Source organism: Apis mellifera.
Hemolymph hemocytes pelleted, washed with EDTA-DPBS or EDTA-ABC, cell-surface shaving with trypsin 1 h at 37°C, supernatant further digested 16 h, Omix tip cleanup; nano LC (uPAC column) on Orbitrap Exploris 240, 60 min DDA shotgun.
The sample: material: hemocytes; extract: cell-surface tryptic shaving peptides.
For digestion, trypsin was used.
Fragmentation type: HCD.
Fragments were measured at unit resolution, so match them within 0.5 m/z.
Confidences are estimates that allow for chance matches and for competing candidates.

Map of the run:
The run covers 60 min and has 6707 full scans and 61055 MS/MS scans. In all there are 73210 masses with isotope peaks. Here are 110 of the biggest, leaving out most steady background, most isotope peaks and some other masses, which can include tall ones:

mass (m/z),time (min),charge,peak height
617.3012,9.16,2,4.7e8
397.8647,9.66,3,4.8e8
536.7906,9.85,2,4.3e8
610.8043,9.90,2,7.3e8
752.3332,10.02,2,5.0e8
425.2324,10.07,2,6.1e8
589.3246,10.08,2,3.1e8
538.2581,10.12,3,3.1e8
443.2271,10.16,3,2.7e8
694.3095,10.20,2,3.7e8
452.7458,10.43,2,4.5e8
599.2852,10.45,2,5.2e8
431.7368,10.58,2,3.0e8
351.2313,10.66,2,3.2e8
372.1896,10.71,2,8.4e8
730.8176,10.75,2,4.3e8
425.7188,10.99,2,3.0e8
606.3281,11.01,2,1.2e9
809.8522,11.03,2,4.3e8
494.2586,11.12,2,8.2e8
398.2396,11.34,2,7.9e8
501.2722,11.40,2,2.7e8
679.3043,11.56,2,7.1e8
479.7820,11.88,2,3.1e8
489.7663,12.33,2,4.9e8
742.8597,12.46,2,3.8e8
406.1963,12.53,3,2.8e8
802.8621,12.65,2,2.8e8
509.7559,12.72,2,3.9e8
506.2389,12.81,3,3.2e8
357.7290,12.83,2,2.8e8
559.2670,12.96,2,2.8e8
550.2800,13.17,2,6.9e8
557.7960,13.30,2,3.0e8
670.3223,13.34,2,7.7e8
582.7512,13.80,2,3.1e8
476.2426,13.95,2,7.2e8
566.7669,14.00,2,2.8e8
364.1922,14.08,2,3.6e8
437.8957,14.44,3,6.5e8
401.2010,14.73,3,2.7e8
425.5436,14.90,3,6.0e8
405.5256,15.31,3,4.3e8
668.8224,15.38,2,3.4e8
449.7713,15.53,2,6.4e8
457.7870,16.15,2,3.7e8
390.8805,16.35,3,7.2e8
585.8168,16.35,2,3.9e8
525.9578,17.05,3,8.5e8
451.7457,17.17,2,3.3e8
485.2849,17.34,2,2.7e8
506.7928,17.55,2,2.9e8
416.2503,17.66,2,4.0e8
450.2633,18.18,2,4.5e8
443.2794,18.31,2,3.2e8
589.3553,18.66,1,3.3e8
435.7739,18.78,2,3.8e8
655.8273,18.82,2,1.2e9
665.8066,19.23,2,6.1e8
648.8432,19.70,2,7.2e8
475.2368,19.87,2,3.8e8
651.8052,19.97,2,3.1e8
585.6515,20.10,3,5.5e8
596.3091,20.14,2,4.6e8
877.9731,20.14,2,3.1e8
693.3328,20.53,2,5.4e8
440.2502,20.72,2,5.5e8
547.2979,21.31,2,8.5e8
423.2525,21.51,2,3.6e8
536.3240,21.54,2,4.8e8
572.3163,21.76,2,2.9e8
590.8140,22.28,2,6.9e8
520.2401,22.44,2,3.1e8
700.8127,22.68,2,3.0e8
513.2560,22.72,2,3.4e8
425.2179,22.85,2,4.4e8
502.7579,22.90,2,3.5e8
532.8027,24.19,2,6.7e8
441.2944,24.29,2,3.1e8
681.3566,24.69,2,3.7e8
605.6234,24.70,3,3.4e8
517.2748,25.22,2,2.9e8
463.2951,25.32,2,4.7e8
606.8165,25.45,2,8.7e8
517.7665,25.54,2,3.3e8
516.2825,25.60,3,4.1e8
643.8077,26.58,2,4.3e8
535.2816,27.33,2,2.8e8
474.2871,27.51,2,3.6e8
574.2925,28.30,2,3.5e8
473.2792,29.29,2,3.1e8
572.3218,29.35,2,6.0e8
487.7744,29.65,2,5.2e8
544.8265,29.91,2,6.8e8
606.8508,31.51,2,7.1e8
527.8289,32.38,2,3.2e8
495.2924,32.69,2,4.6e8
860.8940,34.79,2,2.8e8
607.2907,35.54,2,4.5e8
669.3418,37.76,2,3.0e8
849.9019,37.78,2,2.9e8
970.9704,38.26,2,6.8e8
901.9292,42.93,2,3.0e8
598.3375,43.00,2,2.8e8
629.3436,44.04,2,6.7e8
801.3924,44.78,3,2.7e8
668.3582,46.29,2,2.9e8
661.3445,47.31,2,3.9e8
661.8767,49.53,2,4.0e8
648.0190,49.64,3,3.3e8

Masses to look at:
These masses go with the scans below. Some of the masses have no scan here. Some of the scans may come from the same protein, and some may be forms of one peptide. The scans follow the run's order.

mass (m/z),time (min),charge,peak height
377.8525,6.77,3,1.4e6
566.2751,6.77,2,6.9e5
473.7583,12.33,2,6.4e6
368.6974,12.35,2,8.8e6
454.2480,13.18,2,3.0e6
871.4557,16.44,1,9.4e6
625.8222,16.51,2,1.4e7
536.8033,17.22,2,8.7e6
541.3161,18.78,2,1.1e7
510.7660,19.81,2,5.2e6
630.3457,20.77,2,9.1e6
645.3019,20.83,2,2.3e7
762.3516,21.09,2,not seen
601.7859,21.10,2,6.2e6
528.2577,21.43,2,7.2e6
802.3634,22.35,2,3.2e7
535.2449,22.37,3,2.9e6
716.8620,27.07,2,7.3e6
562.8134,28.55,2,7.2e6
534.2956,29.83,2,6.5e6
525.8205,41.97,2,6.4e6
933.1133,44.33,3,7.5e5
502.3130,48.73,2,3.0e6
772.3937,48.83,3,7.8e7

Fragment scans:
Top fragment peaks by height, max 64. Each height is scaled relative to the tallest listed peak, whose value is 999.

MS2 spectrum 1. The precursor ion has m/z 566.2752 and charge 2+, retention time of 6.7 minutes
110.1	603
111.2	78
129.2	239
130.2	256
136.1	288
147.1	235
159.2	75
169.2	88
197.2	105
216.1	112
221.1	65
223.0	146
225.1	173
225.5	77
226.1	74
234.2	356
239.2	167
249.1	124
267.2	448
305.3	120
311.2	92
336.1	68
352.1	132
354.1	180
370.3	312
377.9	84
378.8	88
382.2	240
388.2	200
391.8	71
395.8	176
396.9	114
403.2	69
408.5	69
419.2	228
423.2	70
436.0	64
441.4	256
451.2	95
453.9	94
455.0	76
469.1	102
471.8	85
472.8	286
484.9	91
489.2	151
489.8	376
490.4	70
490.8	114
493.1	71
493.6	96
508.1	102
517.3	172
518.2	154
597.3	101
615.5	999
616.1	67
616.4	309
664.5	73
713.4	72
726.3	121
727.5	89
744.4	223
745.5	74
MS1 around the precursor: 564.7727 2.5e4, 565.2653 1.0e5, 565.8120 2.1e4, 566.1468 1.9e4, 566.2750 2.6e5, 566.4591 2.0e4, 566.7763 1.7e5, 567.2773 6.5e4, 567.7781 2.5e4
Peak labels:
147.1 y1 +K
234.2 y2 +S
305.3 y3 +A
419.2 y4 +N
615.5 y6 +PV
744.4 y7 +E
388.2 b3 +YSH
517.3 b4 +E
713.4 b6 +PV
216.1 y2-18
597.3 y6-18
370.3 b3-18
223.0 a2
489.2 a4
110.1 imm(H)
745.5 y7+i
Proposed peptide: YSHEPVNASK
Probability correct: 99%
Source protein: Large ribosomal subunit protein uL22 (413470, A0A7M7TFH1)

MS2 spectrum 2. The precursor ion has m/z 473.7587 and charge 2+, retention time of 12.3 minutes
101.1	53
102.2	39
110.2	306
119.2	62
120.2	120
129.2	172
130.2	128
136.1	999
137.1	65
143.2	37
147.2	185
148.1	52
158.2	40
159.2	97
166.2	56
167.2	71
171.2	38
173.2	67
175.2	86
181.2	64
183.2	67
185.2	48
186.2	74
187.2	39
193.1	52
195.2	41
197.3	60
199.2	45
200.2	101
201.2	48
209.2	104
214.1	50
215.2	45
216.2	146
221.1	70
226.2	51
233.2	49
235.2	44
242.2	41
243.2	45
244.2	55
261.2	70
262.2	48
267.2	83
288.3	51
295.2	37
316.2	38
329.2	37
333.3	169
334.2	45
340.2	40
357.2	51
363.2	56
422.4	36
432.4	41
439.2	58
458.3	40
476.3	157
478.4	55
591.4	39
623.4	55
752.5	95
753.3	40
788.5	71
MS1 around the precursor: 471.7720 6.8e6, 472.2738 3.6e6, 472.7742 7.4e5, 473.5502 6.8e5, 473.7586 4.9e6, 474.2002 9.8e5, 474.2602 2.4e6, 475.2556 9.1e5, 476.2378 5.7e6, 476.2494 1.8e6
Peak labels: no assignments
Proposed peptide: no reliable match

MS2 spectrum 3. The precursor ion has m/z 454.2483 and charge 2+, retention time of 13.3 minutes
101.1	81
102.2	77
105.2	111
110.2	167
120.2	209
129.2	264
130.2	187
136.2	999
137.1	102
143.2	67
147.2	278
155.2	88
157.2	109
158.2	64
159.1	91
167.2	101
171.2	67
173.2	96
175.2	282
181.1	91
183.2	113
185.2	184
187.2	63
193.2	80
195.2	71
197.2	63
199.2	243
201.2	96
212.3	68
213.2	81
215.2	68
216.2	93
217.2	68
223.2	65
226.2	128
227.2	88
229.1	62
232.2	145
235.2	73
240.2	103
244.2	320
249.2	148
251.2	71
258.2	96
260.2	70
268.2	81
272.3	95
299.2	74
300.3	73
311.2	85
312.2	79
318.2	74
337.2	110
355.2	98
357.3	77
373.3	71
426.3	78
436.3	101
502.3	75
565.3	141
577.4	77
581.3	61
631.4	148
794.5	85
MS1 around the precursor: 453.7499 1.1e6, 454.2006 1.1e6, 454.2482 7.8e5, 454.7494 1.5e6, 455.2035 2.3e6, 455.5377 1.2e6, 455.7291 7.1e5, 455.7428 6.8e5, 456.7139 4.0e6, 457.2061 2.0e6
Peak labels: no assignments
Proposed peptide: unassigned

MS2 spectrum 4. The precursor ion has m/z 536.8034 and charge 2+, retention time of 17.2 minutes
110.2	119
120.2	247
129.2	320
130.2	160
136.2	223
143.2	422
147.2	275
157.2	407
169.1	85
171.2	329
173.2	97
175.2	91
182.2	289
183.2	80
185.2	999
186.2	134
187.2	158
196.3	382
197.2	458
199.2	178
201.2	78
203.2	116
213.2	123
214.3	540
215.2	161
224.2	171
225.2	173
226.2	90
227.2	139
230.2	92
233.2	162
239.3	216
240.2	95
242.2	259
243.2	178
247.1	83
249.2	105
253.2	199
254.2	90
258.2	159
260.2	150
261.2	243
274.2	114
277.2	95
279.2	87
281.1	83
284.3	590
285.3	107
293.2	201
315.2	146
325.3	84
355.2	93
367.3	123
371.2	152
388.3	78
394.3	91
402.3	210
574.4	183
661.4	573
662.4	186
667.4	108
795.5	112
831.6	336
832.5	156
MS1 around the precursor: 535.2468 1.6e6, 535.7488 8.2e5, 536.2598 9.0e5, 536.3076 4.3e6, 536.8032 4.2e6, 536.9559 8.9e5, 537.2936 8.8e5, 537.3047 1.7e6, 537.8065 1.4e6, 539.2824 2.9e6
Peak labels:
147.2 y1 +K
260.2 y2 +I
388.3 y3 +Q
574.4 y5 +GE
661.4 y6 +S
831.6 y8 +GI
242.2 b2 +QL
129.2 y1-18
224.2 b2-18
225.2 b2-17
281.1 b3-18
394.3 b4-18
667.4 b7-18
795.5 b8-18
214.3 a2
662.4 y6+i
832.5 y8+i
Proposed peptide: QLGISGEQIK
Probability correct: 99%
Source protein: CDK5 regulatory subunit-associated protein 3 (727480, A0A7M7LMA2)

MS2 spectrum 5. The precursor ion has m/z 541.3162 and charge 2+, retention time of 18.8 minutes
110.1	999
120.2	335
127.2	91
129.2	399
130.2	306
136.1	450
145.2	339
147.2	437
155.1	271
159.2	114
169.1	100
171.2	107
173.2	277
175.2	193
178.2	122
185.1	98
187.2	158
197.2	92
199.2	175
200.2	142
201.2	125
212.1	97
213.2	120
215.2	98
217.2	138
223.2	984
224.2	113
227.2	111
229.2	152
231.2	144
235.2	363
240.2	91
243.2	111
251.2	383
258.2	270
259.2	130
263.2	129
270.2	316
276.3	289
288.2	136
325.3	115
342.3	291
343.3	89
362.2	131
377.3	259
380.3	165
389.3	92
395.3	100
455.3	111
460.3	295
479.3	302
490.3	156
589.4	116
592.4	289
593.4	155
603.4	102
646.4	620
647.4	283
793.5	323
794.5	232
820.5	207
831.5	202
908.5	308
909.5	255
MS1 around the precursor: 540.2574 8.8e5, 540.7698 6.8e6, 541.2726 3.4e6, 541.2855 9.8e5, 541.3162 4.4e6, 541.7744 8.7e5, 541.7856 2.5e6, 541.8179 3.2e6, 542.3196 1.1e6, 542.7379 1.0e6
Peak labels:
147.2 y1 +K
276.3 y2 +E
377.3 y3 +T
490.3 y4 +L
603.4 y5 +I
831.5 y7 +EV
251.2 b2 +HI
380.3 b3 +E
479.3 b4 +V
592.4 b5 +I
129.2 y1-18
258.2 y2-18
362.2 b3-18
223.2 a2
Proposed peptide: HIEVILTEK
Probability correct: 99%
Source protein: Large ribosomal subunit protein uL22 (413470, A0A7M7TFH1)

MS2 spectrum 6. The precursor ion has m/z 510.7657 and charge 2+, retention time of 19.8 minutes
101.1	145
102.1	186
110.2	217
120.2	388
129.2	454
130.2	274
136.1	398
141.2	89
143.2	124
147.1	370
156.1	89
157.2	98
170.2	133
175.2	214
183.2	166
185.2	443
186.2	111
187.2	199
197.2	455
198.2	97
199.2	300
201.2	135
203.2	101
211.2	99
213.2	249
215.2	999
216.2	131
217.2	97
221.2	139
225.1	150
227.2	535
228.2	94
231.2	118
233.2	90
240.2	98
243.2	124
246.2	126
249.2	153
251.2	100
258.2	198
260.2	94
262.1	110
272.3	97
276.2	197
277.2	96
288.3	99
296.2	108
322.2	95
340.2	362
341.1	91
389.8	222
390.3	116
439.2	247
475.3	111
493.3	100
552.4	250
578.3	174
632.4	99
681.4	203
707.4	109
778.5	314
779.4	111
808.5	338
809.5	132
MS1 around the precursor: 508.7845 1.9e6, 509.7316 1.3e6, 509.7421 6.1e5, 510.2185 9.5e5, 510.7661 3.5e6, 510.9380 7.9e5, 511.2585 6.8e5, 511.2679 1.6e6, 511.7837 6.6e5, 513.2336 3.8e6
Peak labels:
147.1 y1 +K
276.2 y2 +E
439.2 y3 +Y
552.4 y4 +I
681.4 y5 +E
778.5 y6 +P
389.8 y6(2+)
243.2 b2 +EL
340.2 b3 +P
129.2 y1-18
225.1 b2-18
322.2 b3-18
102.1 a1
215.2 a2
136.1 imm(Y)
779.4 y6+i
Proposed peptide: ELPEIYEK
Probability correct: 99%
Source protein: CDK5 regulatory subunit-associated protein 3 (727480, A0A7M7LMA2)

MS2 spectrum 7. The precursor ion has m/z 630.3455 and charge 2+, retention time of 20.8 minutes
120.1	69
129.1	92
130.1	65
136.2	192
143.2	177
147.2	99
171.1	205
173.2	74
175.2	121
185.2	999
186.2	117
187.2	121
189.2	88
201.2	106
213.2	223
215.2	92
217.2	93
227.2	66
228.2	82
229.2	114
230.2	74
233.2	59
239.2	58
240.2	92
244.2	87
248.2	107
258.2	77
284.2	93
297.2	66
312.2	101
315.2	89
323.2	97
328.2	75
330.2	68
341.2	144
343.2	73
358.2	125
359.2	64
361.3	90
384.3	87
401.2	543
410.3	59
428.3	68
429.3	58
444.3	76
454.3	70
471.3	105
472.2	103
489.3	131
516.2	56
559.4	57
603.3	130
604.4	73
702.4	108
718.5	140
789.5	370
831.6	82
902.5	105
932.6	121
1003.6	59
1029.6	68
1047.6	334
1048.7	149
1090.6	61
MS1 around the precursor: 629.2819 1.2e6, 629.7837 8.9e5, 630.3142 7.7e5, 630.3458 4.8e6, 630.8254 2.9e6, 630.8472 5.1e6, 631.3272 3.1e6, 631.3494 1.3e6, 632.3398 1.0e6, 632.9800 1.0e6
Peak labels:
147.2 y1 +K
248.2 y2 +T
361.3 y3 +L
489.3 y4 +Q
718.5 y6 +ND
831.6 y7 +L
932.6 y8 +T
1047.6 y9 +D
213.2 b2 +VI
328.2 b3 +D
429.3 b4 +T
129.1 y1-18
343.2 y3-18
471.3 y4-18
1029.6 y9-18
185.2 a2
401.2 a4
1048.7 y9+i
Proposed peptide: VIDTLNDQLTK
Probability correct: 99%
Source protein: Probable prefoldin subunit 2 (726085, A0A7M7GSN0)

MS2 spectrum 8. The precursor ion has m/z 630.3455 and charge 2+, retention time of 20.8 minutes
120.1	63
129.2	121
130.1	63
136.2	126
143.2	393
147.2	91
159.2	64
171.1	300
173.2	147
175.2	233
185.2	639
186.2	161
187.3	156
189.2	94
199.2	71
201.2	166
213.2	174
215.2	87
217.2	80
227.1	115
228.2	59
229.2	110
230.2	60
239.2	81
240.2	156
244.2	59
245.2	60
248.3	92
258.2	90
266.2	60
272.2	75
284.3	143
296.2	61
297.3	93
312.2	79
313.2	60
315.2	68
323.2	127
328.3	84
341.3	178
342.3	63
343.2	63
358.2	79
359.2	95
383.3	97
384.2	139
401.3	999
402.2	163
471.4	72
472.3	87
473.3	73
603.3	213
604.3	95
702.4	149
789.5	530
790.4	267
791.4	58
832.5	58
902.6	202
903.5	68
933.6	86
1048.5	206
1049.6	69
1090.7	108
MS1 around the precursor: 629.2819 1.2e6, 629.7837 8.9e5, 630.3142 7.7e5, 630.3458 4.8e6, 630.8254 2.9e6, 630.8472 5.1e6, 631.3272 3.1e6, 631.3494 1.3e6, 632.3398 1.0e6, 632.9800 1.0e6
The same precursor as scan 7 and at about the same time. Recurring here: that scan's b2, b3, y1 and y2.
Peak labels:
147.2 y1 +K
248.3 y2 +T
213.2 b2 +VI
328.3 b3 +D
129.2 y1-18
471.4 y4-18
472.3 y4-17
185.2 a2
401.3 a4
Proposed peptide: VIDTLNDQLTK
Probability correct: 90%
Source protein: Probable prefoldin subunit 2 (726085, A0A7M7GSN0)

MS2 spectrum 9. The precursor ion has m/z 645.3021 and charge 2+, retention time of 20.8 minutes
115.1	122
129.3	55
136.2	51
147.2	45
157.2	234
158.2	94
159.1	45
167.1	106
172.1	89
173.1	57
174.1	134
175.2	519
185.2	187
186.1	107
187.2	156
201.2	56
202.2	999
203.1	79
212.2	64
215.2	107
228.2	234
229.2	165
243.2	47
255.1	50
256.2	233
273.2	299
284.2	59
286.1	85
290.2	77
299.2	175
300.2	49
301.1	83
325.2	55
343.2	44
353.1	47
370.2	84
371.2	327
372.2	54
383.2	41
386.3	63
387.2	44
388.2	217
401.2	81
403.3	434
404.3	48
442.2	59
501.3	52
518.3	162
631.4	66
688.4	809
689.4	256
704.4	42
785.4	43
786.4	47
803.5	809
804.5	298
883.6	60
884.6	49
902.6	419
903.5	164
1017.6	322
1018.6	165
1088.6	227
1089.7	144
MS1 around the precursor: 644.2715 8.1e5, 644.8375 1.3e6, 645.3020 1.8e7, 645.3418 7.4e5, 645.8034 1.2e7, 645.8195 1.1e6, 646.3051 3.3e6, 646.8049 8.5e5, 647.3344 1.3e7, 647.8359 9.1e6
Peak labels:
175.2 y1 +R
290.2 y2 +D
403.3 y3 +L
518.3 y4 +D
631.4 y5 +L
688.4 y6 +G
803.5 y7 +D
902.6 y8 +V
1017.6 y9 +D
1088.6 y10 +A
202.2 b2 +SN
273.2 b3 +A
388.2 b4 +D
157.2 y1-18
386.3 y3-17
501.3 y4-17
785.4 y7-18
786.4 y7-17
185.2 b2-17
255.1 b3-18
256.2 b3-17
370.2 b4-18
371.2 b4-17
174.1 a2
372.2 b4-17+i
404.3 y3+i
689.4 y6+i
804.5 y7+i
903.5 y8+i
1018.6 y9+i
1089.7 y10+i
Proposed peptide: SNADVDGLDLDR
Probability correct: 99%
Source protein: Large ribosomal subunit protein uL22 (413470, A0A7M7TFH1)

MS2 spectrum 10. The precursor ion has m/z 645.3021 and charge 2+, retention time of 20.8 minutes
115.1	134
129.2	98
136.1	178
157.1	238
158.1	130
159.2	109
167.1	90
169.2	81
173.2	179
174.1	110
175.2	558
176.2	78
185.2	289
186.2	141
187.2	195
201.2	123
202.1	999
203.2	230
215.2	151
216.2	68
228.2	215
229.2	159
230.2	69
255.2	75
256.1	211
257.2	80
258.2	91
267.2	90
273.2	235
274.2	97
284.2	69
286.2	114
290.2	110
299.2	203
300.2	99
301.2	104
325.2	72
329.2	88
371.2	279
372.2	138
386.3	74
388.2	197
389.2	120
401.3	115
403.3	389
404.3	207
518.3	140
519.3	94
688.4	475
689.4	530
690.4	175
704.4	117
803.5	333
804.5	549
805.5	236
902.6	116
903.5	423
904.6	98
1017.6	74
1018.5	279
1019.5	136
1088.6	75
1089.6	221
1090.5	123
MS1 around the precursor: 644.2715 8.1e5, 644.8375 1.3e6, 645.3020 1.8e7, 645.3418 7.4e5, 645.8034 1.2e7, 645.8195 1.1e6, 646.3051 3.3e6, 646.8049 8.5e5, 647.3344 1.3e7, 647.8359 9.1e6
Same precursor as scan 9 and at about the same time. Shared peaks include scan 9's y2, y3, y4, y6, y7, y8, y9 and y10.
Peak labels:
175.2 y1 +R
290.2 y2 +D
403.3 y3 +L
518.3 y4 +D
688.4 y6 +GL
803.5 y7 +D
902.6 y8 +V
1017.6 y9 +D
1088.6 y10 +A
202.1 b2 +SN
273.2 b3 +A
388.2 b4 +D
157.1 y1-18
386.3 y3-17
185.2 b2-17
255.2 b3-18
256.1 b3-17
371.2 b4-17
Proposed peptide: SNADVDGLDLDR
Probability correct: 99%
Source protein: Large ribosomal subunit protein uL22 (413470, A0A7M7TFH1)

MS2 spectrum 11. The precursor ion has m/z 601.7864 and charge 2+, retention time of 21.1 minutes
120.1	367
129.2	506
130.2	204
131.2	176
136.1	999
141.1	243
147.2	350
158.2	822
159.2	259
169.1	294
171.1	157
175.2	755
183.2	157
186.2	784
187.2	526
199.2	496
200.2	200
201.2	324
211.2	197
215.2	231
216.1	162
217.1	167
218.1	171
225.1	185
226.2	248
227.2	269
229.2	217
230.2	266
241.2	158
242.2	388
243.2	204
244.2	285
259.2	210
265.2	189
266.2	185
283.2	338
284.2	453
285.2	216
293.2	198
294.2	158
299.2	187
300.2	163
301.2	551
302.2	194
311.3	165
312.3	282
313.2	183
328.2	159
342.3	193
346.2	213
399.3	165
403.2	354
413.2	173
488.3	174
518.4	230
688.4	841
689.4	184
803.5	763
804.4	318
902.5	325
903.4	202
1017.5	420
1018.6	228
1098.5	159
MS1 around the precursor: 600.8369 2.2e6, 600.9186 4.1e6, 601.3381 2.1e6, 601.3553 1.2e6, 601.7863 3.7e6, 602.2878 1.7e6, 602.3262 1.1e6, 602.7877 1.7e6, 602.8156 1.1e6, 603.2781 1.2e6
Against scan 9, this peptide measures about 87.03 Da lighter. Recurring here: scan 9's y1, y3, y4, y6, y7, y8 and y9. Moved by the same mass: scan 9's b3 to 186.2 (b2 here), b4 to 301.2 (b3 here).
Peak labels:
175.2 y1 +R
403.2 y3 +LD
518.4 y4 +D
688.4 y6 +GL
803.5 y7 +D
902.5 y8 +V
1017.5 y9 +D
186.2 b2 +NA
301.2 b3 +D
169.1 b2-17
283.2 b3-18
284.2 b3-17
158.2 a2
689.4 y6+i
804.4 y7+i
903.4 y8+i
1018.6 y9+i
Proposed peptide: NADVDGLDLDR
Probability correct: 99%
Source protein: Large ribosomal subunit protein uL22 (413470, A0A7M7TFH1)

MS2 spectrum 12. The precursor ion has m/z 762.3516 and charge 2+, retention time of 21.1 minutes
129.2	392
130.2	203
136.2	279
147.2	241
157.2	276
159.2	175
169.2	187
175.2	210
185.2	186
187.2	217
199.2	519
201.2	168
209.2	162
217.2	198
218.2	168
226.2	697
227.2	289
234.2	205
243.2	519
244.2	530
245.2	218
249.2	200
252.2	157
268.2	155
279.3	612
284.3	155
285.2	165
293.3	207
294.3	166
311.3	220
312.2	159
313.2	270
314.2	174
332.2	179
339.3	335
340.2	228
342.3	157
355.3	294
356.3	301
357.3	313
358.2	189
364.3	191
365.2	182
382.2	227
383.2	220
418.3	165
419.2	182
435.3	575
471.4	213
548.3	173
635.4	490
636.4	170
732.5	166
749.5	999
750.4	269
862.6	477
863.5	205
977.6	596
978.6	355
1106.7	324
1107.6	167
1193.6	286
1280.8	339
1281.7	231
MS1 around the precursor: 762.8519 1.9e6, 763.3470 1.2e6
Peak labels:
279.3 y2 +PY
435.3 y3 +R
548.3 y4 +I
635.4 y5 +S
749.5 y6 +N
862.6 y7 +I
977.6 y8 +D
1106.7 y9 +E
1193.6 y10 +S
1280.8 y11 +S
244.2 b2 +EN
732.5 y6-17
226.2 b2-18
313.2 b3-18
418.3 b4 or y3-17
136.2 imm(Y)
636.4 y5+i
750.4 y6+i
863.5 y7+i
978.6 y8+i
1107.6 y9+i
1281.7 y11+i
Proposed peptide: ENSSEDINSIRPY
Probability correct: 99%
Source protein: CDK5 regulatory subunit-associated protein 3 (727480, A0A7M7LMA2)

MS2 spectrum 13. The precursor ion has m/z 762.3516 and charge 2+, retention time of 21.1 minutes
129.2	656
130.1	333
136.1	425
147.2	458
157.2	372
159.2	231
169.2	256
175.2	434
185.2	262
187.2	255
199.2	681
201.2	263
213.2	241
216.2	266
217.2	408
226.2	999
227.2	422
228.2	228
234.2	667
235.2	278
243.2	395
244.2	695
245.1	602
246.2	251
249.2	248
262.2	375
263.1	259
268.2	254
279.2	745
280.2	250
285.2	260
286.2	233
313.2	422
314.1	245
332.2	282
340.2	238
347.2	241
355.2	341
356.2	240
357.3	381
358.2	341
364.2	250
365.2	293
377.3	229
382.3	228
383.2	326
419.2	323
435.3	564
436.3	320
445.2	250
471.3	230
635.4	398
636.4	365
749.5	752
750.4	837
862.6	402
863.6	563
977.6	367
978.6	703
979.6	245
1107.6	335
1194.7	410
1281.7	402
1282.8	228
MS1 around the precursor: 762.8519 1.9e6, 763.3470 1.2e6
Same precursor as scan 12 and at about the same time. Recurring here: scan 12's b2, y2, y3, y5, y6, y7 and y8.
Peak labels:
279.2 y2 +PY
435.3 y3 +R
635.4 y5 +SI
749.5 y6 +N
862.6 y7 +I
977.6 y8 +D
244.2 b2 +EN
226.2 b2-18
313.2 b3-18
216.2 a2
136.1 imm(Y)
Proposed peptide: ENSSEDINSIRPY
Probability correct: 99%
Source protein: CDK5 regulatory subunit-associated protein 3 (727480, A0A7M7LMA2)

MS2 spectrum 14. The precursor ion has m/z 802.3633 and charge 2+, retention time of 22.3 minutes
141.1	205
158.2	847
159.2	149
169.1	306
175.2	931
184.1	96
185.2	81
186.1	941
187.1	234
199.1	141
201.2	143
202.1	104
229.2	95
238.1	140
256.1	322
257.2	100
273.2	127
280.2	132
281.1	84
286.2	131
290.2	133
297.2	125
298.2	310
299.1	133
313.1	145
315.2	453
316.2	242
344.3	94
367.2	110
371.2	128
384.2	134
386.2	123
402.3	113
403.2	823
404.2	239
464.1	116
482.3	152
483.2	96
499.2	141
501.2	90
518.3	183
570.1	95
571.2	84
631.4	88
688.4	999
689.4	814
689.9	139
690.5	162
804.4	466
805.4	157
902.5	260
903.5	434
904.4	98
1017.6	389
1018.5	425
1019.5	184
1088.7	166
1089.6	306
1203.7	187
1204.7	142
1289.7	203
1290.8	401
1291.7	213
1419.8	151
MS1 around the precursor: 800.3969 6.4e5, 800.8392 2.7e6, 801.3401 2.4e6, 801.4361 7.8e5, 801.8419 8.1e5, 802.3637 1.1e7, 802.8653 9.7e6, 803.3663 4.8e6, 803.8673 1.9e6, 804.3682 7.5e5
Relative to scan 9, the neutral mass is about 314.12 Da heavier. Shared peaks include that scan's y2, y3, y4, y5, y6, y8, y9 and y10.
Peak labels:
175.2 y1 +R
290.2 y2 +D
403.2 y3 +L
518.3 y4 +D
631.4 y5 +L
688.4 y6 +G
902.5 y8 +VD
1017.6 y9 +D
1088.7 y10 +A
1289.7 y12 +SN
186.1 b2 +NA
315.2 b3 +E
402.3 b4 +S
273.2 y2-17
386.2 y3-17
169.1 b2-17
297.2 b3-18
298.2 b3-17
384.2 b4-18
499.2 b5-17
158.2 a2
404.2 y3+i
Proposed peptide: NAESNADVDGLDLDR
Probability correct: 99%
Source protein: Large ribosomal subunit protein uL22 (413470, A0A7M7TFH1)

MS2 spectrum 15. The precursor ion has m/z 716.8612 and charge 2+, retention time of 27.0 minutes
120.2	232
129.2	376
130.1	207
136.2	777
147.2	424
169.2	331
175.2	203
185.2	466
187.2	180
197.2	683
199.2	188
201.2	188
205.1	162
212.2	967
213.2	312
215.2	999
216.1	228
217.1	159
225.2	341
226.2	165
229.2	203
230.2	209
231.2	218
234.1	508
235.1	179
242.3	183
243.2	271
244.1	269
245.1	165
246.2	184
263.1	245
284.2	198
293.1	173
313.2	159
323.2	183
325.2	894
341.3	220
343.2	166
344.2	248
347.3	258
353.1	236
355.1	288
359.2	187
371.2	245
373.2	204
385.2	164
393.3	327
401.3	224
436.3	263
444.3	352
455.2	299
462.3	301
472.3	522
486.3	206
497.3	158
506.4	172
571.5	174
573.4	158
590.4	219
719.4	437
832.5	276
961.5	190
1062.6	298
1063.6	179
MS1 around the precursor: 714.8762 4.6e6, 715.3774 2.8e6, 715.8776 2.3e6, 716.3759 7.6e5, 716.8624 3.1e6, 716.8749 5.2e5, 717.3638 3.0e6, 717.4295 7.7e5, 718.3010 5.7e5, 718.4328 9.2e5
Peak labels:
147.2 y1 +K
234.1 y2 +S
347.3 y3 +I
462.3 y4 +D
590.4 y5 +Q
719.4 y6 +E
832.5 y7 +I
961.5 y8 +E
1062.6 y9 +T
243.2 b2 +EL
371.2 b3 +Q
472.3 b4 +T
129.2 y1-18
225.2 b2-18
215.2 a2
343.2 a3
573.4 a5 or y5-17
1063.6 y9+i
Proposed peptide: ELQTEIEQDISK
Probability correct: 99%
Source protein: CDK5 regulatory subunit-associated protein 3 (727480, A0A7M7LMA2)

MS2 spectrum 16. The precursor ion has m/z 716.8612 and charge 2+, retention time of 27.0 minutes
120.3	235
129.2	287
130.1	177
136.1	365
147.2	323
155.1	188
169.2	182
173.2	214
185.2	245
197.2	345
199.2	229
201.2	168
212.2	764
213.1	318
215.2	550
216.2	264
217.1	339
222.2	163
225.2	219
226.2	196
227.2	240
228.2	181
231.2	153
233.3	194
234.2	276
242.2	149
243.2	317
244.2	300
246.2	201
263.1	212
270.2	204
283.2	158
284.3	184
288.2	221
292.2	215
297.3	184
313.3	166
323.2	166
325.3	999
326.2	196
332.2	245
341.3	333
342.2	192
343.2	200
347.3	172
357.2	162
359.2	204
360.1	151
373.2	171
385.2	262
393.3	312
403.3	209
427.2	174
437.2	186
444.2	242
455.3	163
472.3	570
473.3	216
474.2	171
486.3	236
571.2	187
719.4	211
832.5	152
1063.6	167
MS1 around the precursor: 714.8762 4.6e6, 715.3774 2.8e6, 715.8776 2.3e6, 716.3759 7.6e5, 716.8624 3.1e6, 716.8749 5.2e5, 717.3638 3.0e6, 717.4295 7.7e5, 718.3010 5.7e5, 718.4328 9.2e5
Same precursor as scan 15 and at about the same time. Shared peaks include that scan's b2, b4, y1, y2, y3, y6 and y7.
Peak labels:
147.2 y1 +K
234.2 y2 +S
347.3 y3 +I
719.4 y6 +EQD
832.5 y7 +I
243.2 b2 +EL
472.3 b4 +QT
129.2 y1-18
225.2 b2-18
455.3 b4-17
215.2 a2
343.2 a3
444.2 a4 or y4-18
473.3 b4+i
Proposed peptide: ELQTEIEQDISK
Probability correct: 99%
Source protein: CDK5 regulatory subunit-associated protein 3 (727480, A0A7M7LMA2)

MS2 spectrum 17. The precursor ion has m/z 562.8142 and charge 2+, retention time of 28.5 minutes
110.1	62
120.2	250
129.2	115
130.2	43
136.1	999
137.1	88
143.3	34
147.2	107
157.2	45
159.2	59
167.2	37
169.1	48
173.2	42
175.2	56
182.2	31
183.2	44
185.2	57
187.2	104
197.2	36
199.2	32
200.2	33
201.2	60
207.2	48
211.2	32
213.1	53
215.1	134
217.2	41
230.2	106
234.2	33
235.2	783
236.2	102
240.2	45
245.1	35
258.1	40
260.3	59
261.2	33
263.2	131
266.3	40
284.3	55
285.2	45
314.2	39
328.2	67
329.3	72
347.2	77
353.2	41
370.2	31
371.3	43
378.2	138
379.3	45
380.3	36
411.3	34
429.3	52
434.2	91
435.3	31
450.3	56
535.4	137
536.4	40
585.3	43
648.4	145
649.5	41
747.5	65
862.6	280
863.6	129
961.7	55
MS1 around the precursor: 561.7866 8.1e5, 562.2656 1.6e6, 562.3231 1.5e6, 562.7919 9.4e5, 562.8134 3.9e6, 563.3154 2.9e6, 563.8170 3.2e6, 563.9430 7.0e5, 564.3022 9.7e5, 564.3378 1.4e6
Peak labels:
147.2 y1 +K
260.3 y2 +L
347.2 y3 +S
434.2 y4 +S
535.4 y5 +T
648.4 y6 +L
747.5 y7 +V
862.6 y8 +D
961.7 y9 +V
263.2 b2 +YV
378.2 b3 +D
129.2 y1-18
329.3 y3-18
245.1 b2-18
235.2 a2
379.3 b3+i
435.3 y4+i
536.4 y5+i
649.5 y6+i
863.6 y8+i
Proposed peptide: YVDVLTSSLK
Probability correct: 99%
Source protein: CDK5 regulatory subunit-associated protein 3 (727480, A0A7M7LMA2)

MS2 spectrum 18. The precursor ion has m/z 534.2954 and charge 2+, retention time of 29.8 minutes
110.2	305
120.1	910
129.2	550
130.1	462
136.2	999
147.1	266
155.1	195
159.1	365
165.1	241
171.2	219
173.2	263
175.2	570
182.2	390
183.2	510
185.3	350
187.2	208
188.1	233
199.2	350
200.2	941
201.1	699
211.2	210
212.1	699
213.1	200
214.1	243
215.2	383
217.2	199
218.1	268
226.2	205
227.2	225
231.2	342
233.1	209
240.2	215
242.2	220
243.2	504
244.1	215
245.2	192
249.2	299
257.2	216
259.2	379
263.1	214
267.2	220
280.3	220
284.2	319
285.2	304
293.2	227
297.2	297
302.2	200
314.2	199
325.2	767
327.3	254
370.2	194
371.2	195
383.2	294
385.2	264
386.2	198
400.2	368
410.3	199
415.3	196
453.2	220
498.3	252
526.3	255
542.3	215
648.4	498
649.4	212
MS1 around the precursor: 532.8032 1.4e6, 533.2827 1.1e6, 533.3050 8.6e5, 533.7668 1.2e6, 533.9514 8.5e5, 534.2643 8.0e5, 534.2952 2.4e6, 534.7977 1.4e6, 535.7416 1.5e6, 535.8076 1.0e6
Peak labels: no assignments
Proposed peptide: unknown

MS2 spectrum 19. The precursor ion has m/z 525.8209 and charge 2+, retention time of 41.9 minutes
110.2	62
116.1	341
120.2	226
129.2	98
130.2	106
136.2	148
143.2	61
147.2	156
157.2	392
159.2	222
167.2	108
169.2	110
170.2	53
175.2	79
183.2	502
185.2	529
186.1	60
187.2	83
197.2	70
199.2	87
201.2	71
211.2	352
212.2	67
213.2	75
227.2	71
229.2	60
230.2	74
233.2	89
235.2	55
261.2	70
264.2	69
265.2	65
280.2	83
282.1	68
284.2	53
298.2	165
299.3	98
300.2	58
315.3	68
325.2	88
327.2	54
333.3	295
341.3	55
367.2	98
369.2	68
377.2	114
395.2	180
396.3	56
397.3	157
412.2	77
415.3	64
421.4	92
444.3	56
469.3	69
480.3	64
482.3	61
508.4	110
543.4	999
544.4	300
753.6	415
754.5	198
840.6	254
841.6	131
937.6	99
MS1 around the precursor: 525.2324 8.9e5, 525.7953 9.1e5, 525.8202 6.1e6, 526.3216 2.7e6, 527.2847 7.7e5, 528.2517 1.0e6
Peak labels:
147.2 y1 +K
333.3 y2 +W
543.4 y4 +PL
753.6 y6 +PI
840.6 y7 +S
937.6 y8 +P
469.3 y8(2+)
211.2 b2 +IP
298.2 b3 +S
395.2 b4 +P
508.4 b5 +I
129.2 y1-18
130.2 y1-17
315.3 y2-18
280.2 b3-18
183.2 a2
480.3 a5
377.2 b4-18 or y6(2+)
159.2 imm(W)
396.3 b4+i
544.4 y4+i
754.5 y6+i
841.6 y7+i
Proposed peptide: IPSPIPLWK
Probability correct: 99%
Source protein: Transmembrane protein 256 homolog (LOC552441, A0A7M7L5R9)

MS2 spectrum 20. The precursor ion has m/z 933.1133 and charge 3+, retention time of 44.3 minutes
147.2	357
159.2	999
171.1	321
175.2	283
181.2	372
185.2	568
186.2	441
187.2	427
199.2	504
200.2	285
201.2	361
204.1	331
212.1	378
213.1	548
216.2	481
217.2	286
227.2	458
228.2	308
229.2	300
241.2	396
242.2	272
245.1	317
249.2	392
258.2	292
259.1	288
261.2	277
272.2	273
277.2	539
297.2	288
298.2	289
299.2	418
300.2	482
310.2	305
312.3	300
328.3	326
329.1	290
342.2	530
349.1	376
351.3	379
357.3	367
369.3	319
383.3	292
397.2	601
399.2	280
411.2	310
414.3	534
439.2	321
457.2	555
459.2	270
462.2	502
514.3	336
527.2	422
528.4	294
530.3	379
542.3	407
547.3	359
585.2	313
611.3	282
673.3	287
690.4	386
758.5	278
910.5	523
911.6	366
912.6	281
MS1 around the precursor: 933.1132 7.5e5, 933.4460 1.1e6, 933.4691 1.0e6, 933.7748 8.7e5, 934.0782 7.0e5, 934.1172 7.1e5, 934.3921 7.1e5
Peak labels:
147.2 y1 +K
397.2 y3 +YS
611.3 y5 +TI
910.5 y8 +PSD
911.6 y8+i
Proposed peptide: EEDTLNTEDLVVISNTNPSDTIYSK
Probability correct: 60%
Not ruled out: none of these [40%]
Source protein: Vacuolar protein sorting-associated protein VTA1 homolog (LOC727354, A0A7M7MK92), if the peptide is right

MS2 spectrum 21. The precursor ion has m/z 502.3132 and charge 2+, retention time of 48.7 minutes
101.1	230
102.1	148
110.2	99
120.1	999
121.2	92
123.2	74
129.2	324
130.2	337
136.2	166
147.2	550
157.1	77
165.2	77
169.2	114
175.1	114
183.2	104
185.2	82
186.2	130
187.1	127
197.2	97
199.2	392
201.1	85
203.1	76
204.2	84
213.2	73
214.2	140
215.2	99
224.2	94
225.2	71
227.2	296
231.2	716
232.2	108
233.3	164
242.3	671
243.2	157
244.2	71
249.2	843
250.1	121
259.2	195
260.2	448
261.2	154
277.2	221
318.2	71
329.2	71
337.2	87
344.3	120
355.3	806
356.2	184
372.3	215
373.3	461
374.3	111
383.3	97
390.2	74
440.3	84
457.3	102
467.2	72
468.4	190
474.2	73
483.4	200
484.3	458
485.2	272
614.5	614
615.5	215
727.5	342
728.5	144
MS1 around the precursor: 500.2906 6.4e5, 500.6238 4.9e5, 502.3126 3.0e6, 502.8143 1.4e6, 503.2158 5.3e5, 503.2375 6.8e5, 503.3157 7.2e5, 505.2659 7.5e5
Peak labels:
147.2 y1 +K
260.2 y2 +L
373.3 y3 +L
614.5 y5 +LQ
727.5 y6 +L
277.2 b2 +EF
390.2 b3 +L
129.2 y1-18
130.2 y1-17
242.3 y2-18
355.3 y3-18
259.2 b2-18
372.3 b3-18
249.2 a2
120.1 imm(F)
356.2 y3-18+i
374.3 y3+i
615.5 y5+i
728.5 y6+i
Proposed peptide: EFLLQLLK
Probability correct: 99%
Source protein: Large ribosomal subunit protein uL22 (413470, A0A7M7TFH1)

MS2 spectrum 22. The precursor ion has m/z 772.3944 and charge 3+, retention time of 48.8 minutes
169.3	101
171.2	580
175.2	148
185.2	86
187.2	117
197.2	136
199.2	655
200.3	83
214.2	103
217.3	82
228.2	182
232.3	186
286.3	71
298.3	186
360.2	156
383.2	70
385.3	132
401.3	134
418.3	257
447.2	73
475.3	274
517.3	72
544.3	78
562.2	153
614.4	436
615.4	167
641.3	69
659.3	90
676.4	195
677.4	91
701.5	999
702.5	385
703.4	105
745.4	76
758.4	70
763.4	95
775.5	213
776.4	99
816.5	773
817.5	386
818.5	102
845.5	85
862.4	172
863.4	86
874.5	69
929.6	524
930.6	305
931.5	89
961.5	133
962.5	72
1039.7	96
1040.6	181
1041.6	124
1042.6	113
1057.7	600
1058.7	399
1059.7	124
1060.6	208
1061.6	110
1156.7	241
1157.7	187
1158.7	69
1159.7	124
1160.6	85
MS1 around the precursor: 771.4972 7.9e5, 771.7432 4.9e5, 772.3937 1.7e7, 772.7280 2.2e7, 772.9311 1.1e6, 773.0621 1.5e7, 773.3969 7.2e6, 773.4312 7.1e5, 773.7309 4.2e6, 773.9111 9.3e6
Peak labels: no assignments
Proposed peptide: no peptide assigned

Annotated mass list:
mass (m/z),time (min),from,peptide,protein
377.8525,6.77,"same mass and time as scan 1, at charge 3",YSHEPVNASK,Large ribosomal subunit protein uL22 (A0A7M7TFH1)
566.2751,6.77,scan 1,YSHEPVNASK,Large ribosomal subunit protein uL22 (A0A7M7TFH1)
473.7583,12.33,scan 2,unknown,-
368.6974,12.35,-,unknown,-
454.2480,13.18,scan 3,unknown,-
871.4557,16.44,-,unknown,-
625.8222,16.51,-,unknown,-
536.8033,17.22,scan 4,QLGISGEQIK,CDK5 regulatory subunit-associated protein 3 (A0A7M7LMA2)
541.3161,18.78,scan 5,HIEVILTEK,Large ribosomal subunit protein uL22 (A0A7M7TFH1)
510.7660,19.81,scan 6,ELPEIYEK,CDK5 regulatory subunit-associated protein 3 (A0A7M7LMA2)
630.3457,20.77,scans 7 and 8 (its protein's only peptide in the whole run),VIDTLNDQLTK,Probable prefoldin subunit 2 (A0A7M7GSN0) (rests on one peptide)
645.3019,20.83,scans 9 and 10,SNADVDGLDLDR,Large ribosomal subunit protein uL22 (A0A7M7TFH1)
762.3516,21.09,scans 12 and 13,ENSSEDINSIRPY,CDK5 regulatory subunit-associated protein 3 (A0A7M7LMA2)
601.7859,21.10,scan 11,NADVDGLDLDR,Large ribosomal subunit protein uL22 (A0A7M7TFH1)
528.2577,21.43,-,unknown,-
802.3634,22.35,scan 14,NAESNADVDGLDLDR,Large ribosomal subunit protein uL22 (A0A7M7TFH1)
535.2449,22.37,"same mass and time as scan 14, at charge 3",NAESNADVDGLDLDR,Large ribosomal subunit protein uL22 (A0A7M7TFH1)
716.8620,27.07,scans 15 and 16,ELQTEIEQDISK,CDK5 regulatory subunit-associated protein 3 (A0A7M7LMA2)
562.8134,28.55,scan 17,YVDVLTSSLK,CDK5 regulatory subunit-associated protein 3 (A0A7M7LMA2)
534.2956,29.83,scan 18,unknown,-
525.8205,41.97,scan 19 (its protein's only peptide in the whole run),IPSPIPLWK,Transmembrane protein 256 homolog (A0A7M7L5R9) (rests on one peptide)
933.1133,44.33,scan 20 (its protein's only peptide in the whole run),EEDTLNTEDLVVISNTNPSDTIYSK (uncertain),"Vacuolar protein sorting-associated protein VTA1 homolog (A0A7M7MK92), if the peptide is right (rests on one peptide)"
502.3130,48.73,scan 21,EFLLQLLK,Large ribosomal subunit protein uL22 (A0A7M7TFH1)
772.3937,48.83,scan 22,unknown,-

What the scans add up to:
- Scans 1, 5, 9, 10, 11, 14 and 21: 6 peptides of Large ribosomal subunit protein uL22 (413470, A0A7M7TFH1). These scans cover residues 4-13, 89-111 and 145-153 of its 185 residues.
- Scans 4, 6, 12, 13, 15, 16 and 17: 5 peptides of CDK5 regulatory subunit-associated protein 3 (727480, A0A7M7LMA2). These scans cover residues 166-175, 184-191, 435-444, 465-477 and 487-498 of its 514 residues.